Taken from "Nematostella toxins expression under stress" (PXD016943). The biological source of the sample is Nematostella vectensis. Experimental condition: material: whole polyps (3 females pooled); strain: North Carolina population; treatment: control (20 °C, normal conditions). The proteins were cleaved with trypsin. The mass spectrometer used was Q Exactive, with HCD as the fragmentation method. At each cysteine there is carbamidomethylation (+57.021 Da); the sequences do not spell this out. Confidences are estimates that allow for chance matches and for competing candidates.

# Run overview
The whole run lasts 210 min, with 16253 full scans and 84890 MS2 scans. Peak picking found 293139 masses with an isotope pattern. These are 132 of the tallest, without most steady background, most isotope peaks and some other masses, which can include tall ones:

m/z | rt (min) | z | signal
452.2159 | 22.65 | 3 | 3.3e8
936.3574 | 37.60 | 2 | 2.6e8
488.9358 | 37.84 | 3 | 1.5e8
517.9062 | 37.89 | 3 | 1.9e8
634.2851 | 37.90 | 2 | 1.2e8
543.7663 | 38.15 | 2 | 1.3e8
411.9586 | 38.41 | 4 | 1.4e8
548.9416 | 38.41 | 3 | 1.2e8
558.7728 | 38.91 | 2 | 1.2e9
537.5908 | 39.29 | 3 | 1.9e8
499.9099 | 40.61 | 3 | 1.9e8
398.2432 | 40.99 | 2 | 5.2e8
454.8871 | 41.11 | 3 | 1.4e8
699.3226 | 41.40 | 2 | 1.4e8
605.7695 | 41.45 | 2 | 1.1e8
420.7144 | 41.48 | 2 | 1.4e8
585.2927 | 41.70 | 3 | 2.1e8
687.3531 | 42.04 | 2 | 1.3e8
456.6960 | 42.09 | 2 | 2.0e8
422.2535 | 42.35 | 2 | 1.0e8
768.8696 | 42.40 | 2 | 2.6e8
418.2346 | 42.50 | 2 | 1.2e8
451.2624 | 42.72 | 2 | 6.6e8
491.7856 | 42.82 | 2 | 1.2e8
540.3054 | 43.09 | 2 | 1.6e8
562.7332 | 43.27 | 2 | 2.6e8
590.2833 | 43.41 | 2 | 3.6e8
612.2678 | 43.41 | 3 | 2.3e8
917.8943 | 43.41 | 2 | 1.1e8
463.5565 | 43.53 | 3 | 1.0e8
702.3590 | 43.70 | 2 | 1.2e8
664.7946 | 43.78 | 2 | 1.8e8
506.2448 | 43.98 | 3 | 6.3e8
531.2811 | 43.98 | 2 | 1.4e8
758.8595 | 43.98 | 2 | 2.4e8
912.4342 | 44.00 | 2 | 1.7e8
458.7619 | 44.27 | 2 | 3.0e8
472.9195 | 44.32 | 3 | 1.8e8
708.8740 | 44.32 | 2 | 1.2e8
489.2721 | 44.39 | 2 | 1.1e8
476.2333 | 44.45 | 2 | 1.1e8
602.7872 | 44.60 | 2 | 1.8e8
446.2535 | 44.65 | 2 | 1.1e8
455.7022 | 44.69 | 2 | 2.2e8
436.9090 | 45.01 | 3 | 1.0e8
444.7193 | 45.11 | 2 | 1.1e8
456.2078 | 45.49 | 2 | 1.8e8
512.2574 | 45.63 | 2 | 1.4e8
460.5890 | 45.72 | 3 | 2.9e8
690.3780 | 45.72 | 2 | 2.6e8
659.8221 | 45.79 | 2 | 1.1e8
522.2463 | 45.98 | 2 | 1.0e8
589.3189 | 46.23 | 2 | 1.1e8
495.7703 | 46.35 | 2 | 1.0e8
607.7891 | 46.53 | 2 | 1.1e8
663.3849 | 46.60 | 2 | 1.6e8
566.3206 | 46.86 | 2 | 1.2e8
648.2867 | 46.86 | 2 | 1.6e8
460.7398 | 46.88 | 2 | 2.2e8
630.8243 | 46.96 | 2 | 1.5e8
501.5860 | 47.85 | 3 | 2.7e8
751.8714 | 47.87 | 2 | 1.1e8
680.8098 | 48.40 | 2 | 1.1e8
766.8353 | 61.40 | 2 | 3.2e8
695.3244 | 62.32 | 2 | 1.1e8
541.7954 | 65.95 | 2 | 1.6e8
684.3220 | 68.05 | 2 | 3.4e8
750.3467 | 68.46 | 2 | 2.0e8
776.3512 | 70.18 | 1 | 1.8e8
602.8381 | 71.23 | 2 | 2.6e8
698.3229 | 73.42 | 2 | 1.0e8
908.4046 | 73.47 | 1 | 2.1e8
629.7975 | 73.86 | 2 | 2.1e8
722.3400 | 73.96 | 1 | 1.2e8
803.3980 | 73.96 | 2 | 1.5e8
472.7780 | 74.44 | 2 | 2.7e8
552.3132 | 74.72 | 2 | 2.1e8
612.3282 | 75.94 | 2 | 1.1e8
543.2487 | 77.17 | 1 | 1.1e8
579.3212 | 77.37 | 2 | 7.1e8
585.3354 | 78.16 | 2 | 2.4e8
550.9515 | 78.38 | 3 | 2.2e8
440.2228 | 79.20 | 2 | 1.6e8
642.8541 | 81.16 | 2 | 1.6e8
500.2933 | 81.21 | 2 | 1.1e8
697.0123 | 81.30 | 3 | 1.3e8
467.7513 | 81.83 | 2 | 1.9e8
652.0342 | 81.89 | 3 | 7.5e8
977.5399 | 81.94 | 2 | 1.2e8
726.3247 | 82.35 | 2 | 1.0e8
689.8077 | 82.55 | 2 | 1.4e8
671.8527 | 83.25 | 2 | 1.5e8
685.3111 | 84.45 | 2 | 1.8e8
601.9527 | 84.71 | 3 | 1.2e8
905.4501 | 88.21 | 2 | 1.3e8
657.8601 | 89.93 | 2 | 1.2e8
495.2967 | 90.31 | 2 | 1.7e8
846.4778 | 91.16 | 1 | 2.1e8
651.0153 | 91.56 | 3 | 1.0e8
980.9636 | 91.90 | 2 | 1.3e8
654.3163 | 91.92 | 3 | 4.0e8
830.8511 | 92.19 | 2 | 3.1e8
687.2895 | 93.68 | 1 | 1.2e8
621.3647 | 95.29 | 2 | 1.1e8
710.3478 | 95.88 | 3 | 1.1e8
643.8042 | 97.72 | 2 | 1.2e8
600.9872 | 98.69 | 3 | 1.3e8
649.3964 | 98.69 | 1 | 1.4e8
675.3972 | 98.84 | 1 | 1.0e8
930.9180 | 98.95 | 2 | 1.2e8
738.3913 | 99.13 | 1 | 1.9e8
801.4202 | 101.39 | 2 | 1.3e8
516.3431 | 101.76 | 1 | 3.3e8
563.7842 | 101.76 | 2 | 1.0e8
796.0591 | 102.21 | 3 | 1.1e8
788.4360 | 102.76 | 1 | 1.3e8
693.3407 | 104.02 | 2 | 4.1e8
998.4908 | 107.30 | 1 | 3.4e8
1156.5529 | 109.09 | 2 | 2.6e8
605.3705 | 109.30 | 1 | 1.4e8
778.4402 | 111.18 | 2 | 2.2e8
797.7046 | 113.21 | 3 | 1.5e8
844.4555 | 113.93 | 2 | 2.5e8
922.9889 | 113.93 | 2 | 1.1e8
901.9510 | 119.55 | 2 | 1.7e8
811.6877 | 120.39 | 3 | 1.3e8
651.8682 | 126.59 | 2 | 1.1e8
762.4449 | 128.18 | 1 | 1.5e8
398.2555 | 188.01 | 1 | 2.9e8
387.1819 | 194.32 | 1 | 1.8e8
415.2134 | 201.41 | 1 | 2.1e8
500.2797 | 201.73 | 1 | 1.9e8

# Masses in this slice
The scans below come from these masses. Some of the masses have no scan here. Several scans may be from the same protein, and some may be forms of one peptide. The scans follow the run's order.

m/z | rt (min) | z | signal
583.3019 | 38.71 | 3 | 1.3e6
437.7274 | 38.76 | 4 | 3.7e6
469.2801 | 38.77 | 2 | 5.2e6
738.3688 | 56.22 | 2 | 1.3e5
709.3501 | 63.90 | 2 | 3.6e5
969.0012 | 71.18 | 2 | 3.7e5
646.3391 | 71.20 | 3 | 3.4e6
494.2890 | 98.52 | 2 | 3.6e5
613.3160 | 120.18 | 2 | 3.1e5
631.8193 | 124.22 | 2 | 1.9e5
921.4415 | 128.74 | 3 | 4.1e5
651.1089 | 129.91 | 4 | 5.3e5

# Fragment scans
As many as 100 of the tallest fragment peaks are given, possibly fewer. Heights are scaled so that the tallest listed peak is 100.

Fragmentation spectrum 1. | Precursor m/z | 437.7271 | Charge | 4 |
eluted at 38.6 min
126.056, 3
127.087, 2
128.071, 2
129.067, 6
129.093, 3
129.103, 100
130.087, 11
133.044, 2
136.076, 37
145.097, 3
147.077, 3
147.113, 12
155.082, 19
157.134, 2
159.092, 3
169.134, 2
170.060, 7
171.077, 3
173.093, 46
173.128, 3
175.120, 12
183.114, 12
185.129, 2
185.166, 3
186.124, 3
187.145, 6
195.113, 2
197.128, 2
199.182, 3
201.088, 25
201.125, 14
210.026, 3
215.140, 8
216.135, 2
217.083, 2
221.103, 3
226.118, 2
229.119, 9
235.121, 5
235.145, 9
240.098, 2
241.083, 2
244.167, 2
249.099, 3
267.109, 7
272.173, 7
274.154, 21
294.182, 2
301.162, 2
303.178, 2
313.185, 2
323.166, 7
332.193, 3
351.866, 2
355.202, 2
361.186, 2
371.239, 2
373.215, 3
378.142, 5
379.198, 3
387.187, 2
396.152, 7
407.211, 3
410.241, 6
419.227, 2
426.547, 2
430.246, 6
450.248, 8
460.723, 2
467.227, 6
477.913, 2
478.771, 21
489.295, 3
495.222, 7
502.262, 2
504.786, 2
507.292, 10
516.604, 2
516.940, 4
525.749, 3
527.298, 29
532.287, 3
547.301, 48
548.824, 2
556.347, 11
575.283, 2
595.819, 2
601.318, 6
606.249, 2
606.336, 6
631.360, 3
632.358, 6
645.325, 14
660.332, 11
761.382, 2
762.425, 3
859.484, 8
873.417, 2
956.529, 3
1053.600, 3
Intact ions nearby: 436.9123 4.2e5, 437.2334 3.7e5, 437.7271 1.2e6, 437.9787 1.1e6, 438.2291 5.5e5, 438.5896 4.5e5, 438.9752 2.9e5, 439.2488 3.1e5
Identified fragments: 173.09 a2; 175.12 y1; 201.09 b2; 274.15 y4(2+); 303.18 y2; 351.87 y9(3+); 378.14 EEH-H2O internal; 379.20 PPPS internal; 396.15 EEH internal; 410.24 PPSK internal; 430.25 y7(2+); 450.25 y3; 478.77 y8(2+); 495.22 VEEH internal; 507.29 PPPSK internal; 516.60 y13(3+); 516.94 y13(3+) 13C; 527.30 y9(2+); 547.30 y4; 595.82 y10(2+); 762.43 y6; 859.48 y7; 956.53 y8; 1053.60 y9
Potential peptides: {"AEVEEHPPPSKPFQR": "99%"}

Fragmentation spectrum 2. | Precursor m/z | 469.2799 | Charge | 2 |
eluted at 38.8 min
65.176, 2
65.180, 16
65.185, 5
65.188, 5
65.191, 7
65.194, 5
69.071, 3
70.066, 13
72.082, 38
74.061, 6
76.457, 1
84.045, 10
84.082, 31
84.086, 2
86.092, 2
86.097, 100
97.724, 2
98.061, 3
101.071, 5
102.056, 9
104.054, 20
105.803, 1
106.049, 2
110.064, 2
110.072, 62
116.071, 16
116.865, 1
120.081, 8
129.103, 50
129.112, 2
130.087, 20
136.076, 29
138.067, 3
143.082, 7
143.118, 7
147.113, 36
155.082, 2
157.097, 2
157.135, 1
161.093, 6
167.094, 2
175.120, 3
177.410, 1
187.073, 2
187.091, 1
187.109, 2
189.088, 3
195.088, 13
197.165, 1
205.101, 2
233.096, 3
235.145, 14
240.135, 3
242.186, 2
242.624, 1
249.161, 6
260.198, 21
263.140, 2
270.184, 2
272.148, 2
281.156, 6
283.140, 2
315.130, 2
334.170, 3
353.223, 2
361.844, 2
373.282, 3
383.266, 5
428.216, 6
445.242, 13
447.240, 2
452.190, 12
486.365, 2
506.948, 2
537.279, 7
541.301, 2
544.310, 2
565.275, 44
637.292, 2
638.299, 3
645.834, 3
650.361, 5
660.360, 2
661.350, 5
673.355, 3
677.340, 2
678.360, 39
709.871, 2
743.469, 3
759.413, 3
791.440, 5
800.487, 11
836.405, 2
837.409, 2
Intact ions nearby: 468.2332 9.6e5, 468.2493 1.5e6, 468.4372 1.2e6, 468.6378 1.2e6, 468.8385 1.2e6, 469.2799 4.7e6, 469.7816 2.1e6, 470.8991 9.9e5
Identified fragments: 84.05 imm E-H2O; 84.08 imm K-NH3; 86.10 imm L/I; 102.06 imm E; 110.07 imm H; 129.10 y1-H2O; 130.09 y1-NH3; 147.11 y1; 167.09 a2; 187.07 GE internal; 195.09 b2; 242.19 y2-H2O; 260.20 y2; 283.14 b6(2+); 315.13 GAGE internal; 373.28 y3; 452.19 b5; 486.37 y4; 537.28 a6; 565.28 b6; 650.36 a7; 678.36 b7; 743.47 y7; 791.44 b8; 800.49 y8
Potential peptides: {"HGAGEIIIK": "99%"}

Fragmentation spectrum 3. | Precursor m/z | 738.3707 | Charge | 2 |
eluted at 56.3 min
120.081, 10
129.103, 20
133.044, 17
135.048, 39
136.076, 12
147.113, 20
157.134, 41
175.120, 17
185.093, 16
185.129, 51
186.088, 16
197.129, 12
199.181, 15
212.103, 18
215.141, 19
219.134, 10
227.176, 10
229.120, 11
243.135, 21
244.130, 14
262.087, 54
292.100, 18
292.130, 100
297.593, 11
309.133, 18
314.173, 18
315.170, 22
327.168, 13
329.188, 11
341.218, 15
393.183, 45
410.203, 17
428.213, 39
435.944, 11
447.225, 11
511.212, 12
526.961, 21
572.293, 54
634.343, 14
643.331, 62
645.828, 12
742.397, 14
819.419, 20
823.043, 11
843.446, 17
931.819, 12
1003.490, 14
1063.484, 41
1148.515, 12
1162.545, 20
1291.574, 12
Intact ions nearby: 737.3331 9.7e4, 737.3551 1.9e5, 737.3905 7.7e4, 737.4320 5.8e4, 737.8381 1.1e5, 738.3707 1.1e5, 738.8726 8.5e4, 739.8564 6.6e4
Identified fragments: 129.10 y1-H2O; 147.11 y1; 157.13 a2; 185.13 b2; 314.17 b3; 634.34 y6; 819.42 y8; 1063.48 y10; 1162.55 y11
Potential peptides: {"ALEVDEGQGSLETK": "90%"}

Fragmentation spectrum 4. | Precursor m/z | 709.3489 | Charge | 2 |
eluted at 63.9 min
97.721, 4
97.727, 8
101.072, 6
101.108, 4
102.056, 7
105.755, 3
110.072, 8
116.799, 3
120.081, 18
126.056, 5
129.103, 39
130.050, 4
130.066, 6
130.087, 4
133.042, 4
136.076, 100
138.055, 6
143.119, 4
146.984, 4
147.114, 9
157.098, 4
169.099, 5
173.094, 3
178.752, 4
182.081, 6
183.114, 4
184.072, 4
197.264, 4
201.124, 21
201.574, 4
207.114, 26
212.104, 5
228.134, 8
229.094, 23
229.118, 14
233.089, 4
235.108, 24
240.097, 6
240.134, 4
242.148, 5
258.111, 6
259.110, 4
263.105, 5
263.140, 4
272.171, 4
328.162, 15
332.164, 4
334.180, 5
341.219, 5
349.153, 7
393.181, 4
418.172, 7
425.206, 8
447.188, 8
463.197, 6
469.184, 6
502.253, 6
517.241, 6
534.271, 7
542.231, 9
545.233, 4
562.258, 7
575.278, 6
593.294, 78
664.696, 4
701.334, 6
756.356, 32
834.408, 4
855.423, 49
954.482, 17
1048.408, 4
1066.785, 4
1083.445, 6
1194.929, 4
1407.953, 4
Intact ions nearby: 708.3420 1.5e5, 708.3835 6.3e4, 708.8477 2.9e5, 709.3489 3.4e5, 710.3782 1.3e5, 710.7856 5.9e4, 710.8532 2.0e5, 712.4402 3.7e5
Identified fragments: 101.11 imm K; 129.10 y1-H2O; 130.09 y1-NH3; 136.08 imm Y; 147.11 y1; 169.10 PA internal; 207.11 a2; 229.09 NN internal; 235.11 b2; 263.14 VY internal; 328.16 NNV internal; 332.16 YPA internal; 349.15 b3; 425.21 y3; 447.19 PAYD internal; 463.20 b4; 534.27 a5; 545.23 b5-NH3; 562.26 b5; 575.28 y5-H2O; 593.29 y5; 756.36 y6; 855.42 y7; 954.48 y8
Potential peptides: {"YANNVVYPAYDK with an M+1 precursor": "99%"}

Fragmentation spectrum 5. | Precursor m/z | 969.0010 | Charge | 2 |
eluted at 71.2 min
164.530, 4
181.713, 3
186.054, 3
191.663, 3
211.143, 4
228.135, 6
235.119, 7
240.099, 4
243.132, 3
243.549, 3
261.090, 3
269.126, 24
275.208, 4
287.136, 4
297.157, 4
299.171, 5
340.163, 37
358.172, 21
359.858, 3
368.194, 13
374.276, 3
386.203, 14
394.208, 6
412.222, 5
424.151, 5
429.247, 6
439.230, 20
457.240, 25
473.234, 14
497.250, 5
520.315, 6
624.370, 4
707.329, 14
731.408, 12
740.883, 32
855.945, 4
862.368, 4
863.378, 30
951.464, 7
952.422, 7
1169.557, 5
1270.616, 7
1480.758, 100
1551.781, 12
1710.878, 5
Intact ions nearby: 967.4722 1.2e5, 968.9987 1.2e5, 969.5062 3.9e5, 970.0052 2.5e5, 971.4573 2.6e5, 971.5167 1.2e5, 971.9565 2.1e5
Identified fragments: 211.14 PI internal; 228.14 b3; 275.21 y2; 297.16 b4-H2O; 368.19 b5-H2O; 374.28 y3; 386.20 b5; 429.25 a6; 439.23 b6-H2O; 457.24 b6; 520.32 y4-NH3; 624.37 y5; 740.88 y13(2+); 1169.56 y10; 1270.62 y11; 1480.76 y13; 1551.78 y14
Potential peptides: {"GAVSAAPITEDEATSYVKK": "90%"}

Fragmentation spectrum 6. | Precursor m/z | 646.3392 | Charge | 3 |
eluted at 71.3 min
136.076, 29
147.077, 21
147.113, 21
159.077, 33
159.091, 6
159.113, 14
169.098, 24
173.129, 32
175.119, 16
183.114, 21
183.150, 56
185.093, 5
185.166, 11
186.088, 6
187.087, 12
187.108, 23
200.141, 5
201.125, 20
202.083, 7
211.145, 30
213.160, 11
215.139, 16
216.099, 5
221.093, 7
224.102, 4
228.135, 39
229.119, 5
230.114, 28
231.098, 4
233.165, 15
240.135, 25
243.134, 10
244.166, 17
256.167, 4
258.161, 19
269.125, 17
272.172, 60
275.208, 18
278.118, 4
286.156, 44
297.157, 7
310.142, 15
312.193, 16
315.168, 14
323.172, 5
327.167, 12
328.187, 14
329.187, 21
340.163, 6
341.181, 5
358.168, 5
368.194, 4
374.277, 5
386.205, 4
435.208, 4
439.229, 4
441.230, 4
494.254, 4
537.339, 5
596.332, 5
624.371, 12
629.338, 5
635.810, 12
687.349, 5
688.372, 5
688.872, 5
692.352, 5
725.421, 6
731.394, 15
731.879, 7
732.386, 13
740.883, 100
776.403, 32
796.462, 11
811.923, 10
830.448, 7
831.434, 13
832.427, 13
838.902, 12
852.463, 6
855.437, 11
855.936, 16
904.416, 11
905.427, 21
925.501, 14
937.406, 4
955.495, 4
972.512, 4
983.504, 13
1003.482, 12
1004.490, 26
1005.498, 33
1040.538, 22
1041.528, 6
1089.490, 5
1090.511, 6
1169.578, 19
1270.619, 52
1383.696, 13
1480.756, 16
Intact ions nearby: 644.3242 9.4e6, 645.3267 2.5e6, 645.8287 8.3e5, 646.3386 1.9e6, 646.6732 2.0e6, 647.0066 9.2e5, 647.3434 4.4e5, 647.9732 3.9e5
The same neutral mass as scan 5, in a different charge state and at about the same time. Shared peaks include that scan's b5, y2, y3, y5, y10, y11, y13 and y13(2+).
Identified fragments: 136.08 imm Y; 147.11 y1; 200.14 a3; 228.14 b3; 230.11 SAA internal; 240.14 AAP internal; 275.21 y2; 297.16 b4-H2O; 312.19 PIT internal; 315.17 b4; 327.17 SAAP internal; 368.19 b5-H2O; 374.28 y3; 386.21 b5; 439.23 b6-H2O; 537.34 y4; 624.37 y5; 635.81 y11(2+); 692.35 y12(2+); 725.42 y6; 731.88 y13-H2O(2+); 740.88 y13(2+); 776.40 y14(2+); 796.46 y7; 811.92 y15(2+); 855.44 y16(2+); 855.94 y16(2+) 13C; 925.50 y8; 1040.54 y9; 1169.58 y10; 1270.62 y11; 1383.70 y12; 1480.76 y13
Potential peptides: {"GAVSAAPITEDEATSYVKK": "99%"}

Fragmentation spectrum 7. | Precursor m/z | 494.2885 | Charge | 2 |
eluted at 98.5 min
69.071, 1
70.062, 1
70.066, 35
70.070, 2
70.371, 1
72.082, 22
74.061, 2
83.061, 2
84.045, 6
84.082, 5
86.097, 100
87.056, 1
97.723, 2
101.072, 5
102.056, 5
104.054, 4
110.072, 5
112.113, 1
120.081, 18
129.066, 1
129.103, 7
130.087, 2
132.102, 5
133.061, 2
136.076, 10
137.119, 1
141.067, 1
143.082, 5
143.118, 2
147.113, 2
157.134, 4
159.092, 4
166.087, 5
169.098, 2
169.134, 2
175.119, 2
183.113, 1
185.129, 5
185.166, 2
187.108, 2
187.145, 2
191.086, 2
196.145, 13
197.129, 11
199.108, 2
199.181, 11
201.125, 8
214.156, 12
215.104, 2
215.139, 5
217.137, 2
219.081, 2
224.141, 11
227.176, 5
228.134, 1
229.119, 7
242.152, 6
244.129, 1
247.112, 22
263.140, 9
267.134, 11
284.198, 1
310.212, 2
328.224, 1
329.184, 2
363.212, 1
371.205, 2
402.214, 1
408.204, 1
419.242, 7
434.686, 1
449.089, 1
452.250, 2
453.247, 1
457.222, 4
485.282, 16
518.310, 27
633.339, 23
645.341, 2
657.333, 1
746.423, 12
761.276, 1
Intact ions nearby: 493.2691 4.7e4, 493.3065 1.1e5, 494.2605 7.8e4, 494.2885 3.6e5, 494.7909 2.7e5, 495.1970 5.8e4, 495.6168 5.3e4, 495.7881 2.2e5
Identified fragments: 70.07 imm P; 72.08 imm V; 84.05 imm Q-NH3; 86.10 imm L/I; 101.07 a1; 120.08 imm F; 166.09 y1; 187.11 DV-CO internal; 199.18 LI-CO internal; 201.13 ID-CO internal; 214.16 a2; 215.10 DV internal; 224.14 b2-H2O; 227.18 LI internal; 229.12 ID internal; 242.15 b2; 263.14 y2; 371.21 DVR internal; 402.21 y3-NH3; 419.24 y3; 452.25 b4-H2O; 485.28 precursor-H2O(2+); 518.31 y4; 633.34 y5; 746.42 y6
Potential peptides: {"QLIDVRPF": "99%"}

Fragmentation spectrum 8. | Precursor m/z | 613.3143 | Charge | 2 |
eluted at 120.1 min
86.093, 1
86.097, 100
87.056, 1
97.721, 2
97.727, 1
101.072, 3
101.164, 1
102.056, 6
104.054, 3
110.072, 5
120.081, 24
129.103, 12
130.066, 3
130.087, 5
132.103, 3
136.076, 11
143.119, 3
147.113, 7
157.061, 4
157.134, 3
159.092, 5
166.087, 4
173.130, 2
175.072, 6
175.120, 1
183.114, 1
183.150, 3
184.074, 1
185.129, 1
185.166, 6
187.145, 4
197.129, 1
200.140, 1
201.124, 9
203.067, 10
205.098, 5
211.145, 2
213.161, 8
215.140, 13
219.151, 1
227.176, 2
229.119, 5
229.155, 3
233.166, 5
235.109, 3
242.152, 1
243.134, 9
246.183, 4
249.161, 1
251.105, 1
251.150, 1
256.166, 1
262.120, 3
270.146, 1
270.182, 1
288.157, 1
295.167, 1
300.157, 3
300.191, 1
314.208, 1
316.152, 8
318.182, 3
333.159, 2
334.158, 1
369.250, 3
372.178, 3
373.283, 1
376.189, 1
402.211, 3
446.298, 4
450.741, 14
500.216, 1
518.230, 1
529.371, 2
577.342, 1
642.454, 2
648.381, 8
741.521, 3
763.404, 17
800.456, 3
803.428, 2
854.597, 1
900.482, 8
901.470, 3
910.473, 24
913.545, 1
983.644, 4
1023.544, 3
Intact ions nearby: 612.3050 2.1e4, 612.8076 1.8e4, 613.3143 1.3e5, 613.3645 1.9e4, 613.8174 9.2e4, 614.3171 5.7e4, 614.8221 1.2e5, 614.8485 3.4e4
Identified fragments: 86.10 imm L/I; 104.05 imm M; 120.08 imm F; 129.10 y1-H2O; 130.09 y1-NH3; 147.11 y1; 173.13 SL-CO internal; 175.07 a2; 183.11 SL-H2O internal; 185.17 LV-CO internal; 201.12 SL internal; 203.07 b2; 213.16 LV internal; 229.12 DI internal; 229.16 y2-NH3; 246.18 y2; 288.16 a3; 300.19 SLV internal; 316.15 b3; 376.19 DIF internal; 446.30 y4; 577.34 y5; 648.38 y6; 763.40 y7; 910.47 y8
Potential peptides: {"SDIFDAMSLVK": "99%"}

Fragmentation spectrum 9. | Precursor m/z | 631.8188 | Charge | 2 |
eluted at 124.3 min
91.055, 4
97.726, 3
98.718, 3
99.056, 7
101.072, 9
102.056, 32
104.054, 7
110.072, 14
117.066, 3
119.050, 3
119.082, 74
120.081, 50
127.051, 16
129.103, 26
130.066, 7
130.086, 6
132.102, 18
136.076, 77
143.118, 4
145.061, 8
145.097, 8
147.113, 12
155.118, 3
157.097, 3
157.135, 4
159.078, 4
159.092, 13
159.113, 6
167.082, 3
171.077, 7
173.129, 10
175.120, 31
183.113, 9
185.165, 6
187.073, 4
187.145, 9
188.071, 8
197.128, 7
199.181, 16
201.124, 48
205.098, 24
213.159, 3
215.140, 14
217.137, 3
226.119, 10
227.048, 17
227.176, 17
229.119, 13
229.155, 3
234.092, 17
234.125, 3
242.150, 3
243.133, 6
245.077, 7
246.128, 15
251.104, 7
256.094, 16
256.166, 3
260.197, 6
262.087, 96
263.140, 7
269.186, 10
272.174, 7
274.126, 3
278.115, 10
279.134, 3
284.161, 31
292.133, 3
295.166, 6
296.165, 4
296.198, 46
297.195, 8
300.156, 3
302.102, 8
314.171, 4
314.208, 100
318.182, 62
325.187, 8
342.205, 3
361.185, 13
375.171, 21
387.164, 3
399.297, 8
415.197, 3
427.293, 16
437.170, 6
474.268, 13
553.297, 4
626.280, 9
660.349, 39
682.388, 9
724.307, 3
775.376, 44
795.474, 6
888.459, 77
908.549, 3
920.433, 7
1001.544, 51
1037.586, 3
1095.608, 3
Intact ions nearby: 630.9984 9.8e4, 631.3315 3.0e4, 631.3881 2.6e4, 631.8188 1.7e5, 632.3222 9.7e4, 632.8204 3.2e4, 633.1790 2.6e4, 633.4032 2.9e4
Identified fragments: 159.09 imm W; 175.12 y1; 234.09 a2; 262.09 b2; 300.16 LAD internal; 342.21 ILD internal; 361.19 y3; 375.17 b3; 415.20 LDW internal; 474.27 y4; 660.35 y5; 775.38 y6; 888.46 y7; 1001.54 y8
Potential peptides: {"TCILDWLADR": "99%"}

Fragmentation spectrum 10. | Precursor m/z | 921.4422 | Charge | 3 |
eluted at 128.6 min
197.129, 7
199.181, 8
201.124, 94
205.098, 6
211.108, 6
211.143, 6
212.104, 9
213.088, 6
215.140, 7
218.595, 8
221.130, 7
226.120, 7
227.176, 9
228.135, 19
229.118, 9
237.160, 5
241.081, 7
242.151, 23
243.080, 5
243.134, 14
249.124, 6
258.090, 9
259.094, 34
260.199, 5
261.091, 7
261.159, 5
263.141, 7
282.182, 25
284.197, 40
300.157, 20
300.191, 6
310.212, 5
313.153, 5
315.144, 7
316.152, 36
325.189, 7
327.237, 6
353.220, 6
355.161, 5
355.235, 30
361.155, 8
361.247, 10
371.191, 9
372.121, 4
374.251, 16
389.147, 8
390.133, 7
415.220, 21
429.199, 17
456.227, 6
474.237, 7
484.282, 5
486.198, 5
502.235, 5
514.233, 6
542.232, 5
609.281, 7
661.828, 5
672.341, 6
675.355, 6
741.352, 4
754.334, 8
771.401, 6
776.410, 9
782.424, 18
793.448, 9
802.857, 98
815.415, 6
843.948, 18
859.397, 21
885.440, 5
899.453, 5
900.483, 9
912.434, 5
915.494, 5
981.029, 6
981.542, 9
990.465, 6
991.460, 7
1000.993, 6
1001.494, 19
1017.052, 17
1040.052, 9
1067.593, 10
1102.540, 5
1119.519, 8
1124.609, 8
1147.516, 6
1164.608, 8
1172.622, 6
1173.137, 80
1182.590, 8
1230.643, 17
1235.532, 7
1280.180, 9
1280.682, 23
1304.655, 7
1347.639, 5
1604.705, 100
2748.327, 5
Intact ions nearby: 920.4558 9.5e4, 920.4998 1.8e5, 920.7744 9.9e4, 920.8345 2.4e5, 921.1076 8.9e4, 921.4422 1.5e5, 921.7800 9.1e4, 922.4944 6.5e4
Identified fragments: 242.15 AGL internal; 284.20 GLL internal; 300.16 b3; 355.24 AGLL internal; 371.19 EAGL internal; 372.12 EEM-H2O internal; 374.25 y3; 389.15 CID internal; 390.13 EEM internal; 429.20 b4; 542.23 b5-H2O; 675.36 y5; 754.33 y12(2+); 802.86 y13(2+); 859.40 y14(2+); 990.47 y8; 991.46 y8 13C; 1000.99 y17(2+); 1001.49 y17(2+) 13C; 1119.52 y9; 1604.71 y13
Potential peptides: {"GIEEMEAGLLIPCIDEGEEWDKAR with an M+2 precursor": "90%"}

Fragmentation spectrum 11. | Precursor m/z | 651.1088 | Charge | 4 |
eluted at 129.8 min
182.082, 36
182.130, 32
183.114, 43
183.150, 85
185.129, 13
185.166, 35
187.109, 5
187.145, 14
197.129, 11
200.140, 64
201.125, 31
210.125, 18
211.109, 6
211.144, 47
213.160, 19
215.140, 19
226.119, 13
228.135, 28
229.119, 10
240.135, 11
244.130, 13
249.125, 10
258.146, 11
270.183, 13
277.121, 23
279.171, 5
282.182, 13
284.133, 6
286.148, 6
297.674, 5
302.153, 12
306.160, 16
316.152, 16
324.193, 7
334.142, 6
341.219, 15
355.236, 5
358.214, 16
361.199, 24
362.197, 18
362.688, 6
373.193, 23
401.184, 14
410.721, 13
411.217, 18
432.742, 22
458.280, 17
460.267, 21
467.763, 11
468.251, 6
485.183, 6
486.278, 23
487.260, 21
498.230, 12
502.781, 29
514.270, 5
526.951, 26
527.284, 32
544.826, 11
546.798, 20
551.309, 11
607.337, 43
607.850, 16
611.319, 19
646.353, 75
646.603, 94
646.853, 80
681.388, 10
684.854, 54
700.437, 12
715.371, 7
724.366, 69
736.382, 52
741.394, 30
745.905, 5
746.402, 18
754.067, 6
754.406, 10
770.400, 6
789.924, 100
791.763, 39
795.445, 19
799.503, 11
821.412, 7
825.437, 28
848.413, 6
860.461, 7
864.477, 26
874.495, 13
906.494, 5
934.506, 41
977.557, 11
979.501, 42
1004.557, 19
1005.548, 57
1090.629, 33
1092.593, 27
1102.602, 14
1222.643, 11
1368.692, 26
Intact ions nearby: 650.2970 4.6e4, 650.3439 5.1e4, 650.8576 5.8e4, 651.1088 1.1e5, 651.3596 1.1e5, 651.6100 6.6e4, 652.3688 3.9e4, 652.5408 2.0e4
Identified fragments: 183.15 PL-CO internal; 185.13 LA internal; 185.17 VI-CO internal; 200.14 a2; 201.13 ID-CO internal; 210.13 b2-H2O; 211.11 b2-NH3; 211.14 PL internal; 213.16 VI internal; 228.14 b2; 229.12 ID internal; 240.14 KE-H2O internal; 244.13 DK internal; 249.13 FE-CO internal; 258.15 KE internal; 277.12 FE internal; 282.18 PLA internal; 297.67 b5-H2O(2+); 324.19 b3-NH3; 341.22 b3; 358.21 PIF internal; 361.20 y2; 362.20 b6-H2O(2+); 362.69 b6-NH3(2+); 410.72 b7-H2O(2+); 411.22 b7-NH3(2+); 432.74 y6(2+); 460.27 y3; 487.26 PIFE internal; 498.23 DREP internal; 502.78 b9-H2O(2+); 526.95 y12(3+); 527.28 y12(3+) 13C; 546.80 y8(2+); 551.31 b10-H2O(2+); 607.34 y4; 607.85 b11-H2O(2+); 611.32 y9(2+); 646.35 precursor-H2O(4+); 646.60 precursor-NH3(4+); 646.85 precursor-NH3(4+) 13C; 681.39 b12-H2O(2+); 684.85 y10(2+); 715.37 PIFELD internal; 724.37 b6-NH3; 736.38 y5; 741.39 b6; 745.91 b13-H2O(2+); 746.40 b13-NH3(2+); 754.07 y18(3+); 754.41 y18(3+) 13C; 789.92 y12(2+); 791.76 y19(3+); 821.41 b7-NH3; 825.44 y13(2+); 860.46 b15-NH3(2+); 864.48 y6; 934.51 b8-NH3; 979.50 y7; 1004.56 b9-H2O; 1005.55 b9-NH3; 1092.59 y8; 1102.60 b10-NH3; 1368.69 y10
Potential peptides: {"QVIDREPLAPIFELDKEFVWR with an M+1 precursor": "99%"}

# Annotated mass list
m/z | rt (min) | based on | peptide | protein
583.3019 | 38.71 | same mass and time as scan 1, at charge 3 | AEVEEHPPPSKPFQR | Cyclic nucleotide-binding domain-containing protein (A7RJW7)
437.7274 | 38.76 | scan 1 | AEVEEHPPPSKPFQR | Cyclic nucleotide-binding domain-containing protein (A7RJW7)
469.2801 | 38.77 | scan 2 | HGAGEIIIK | Cyclic nucleotide-binding domain-containing protein (A7RJW7)
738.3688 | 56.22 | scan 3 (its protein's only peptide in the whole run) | ALEVDEGQGSLETK | v1g144095 (rests on one peptide)
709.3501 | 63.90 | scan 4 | YANNVVYPAYDK with an M+1 precursor | phosphatidylinositol 3-kinase (A7S2J3)
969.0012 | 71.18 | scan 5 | GAVSAAPITEDEATSYVKK | Cyclic nucleotide-binding domain-containing protein (A7RJW7)
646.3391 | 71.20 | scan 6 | GAVSAAPITEDEATSYVKK | Cyclic nucleotide-binding domain-containing protein (A7RJW7)
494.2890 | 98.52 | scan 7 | QLIDVRPF | phosphatidylinositol 3-kinase (A7S2J3)
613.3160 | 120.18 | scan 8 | SDIFDAMSLVK | Cyclic nucleotide-binding domain-containing protein (A7RJW7)
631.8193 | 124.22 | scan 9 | TCILDWLADR | phosphatidylinositol 3-kinase (A7S2J3)
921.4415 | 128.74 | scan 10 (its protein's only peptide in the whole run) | GIEEMEAGLLIPCIDEGEEWDKAR with an M+2 precursor | v1g144095 (rests on one peptide)
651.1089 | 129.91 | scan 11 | QVIDREPLAPIFELDKEFVWR with an M+1 precursor | phosphatidylinositol 3-kinase (A7S2J3)

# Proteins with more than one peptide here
- Scans 1, 2, 5, 6 and 8: 4 peptides of Cyclic nucleotide-binding domain-containing protein (NEMVEDRAFT_v1g83866, A7RJW7). These scans cover residues 73-87, 91-109 and 140-159 of its 375 residues.
- Scans 3 and 10: 2 peptides of Spastin (v1g144095, A7T395). These scans cover residues 102-115 and 125-148 of its 597 residues.
- Scans 4, 7, 9 and 11: 4 peptides of phosphatidylinositol 3-kinase (NEMVEDRAFT_v1g242402, A7S2J3). These scans cover residues 87-94, 476-487, 514-534 and 851-860 of its 1041 residues.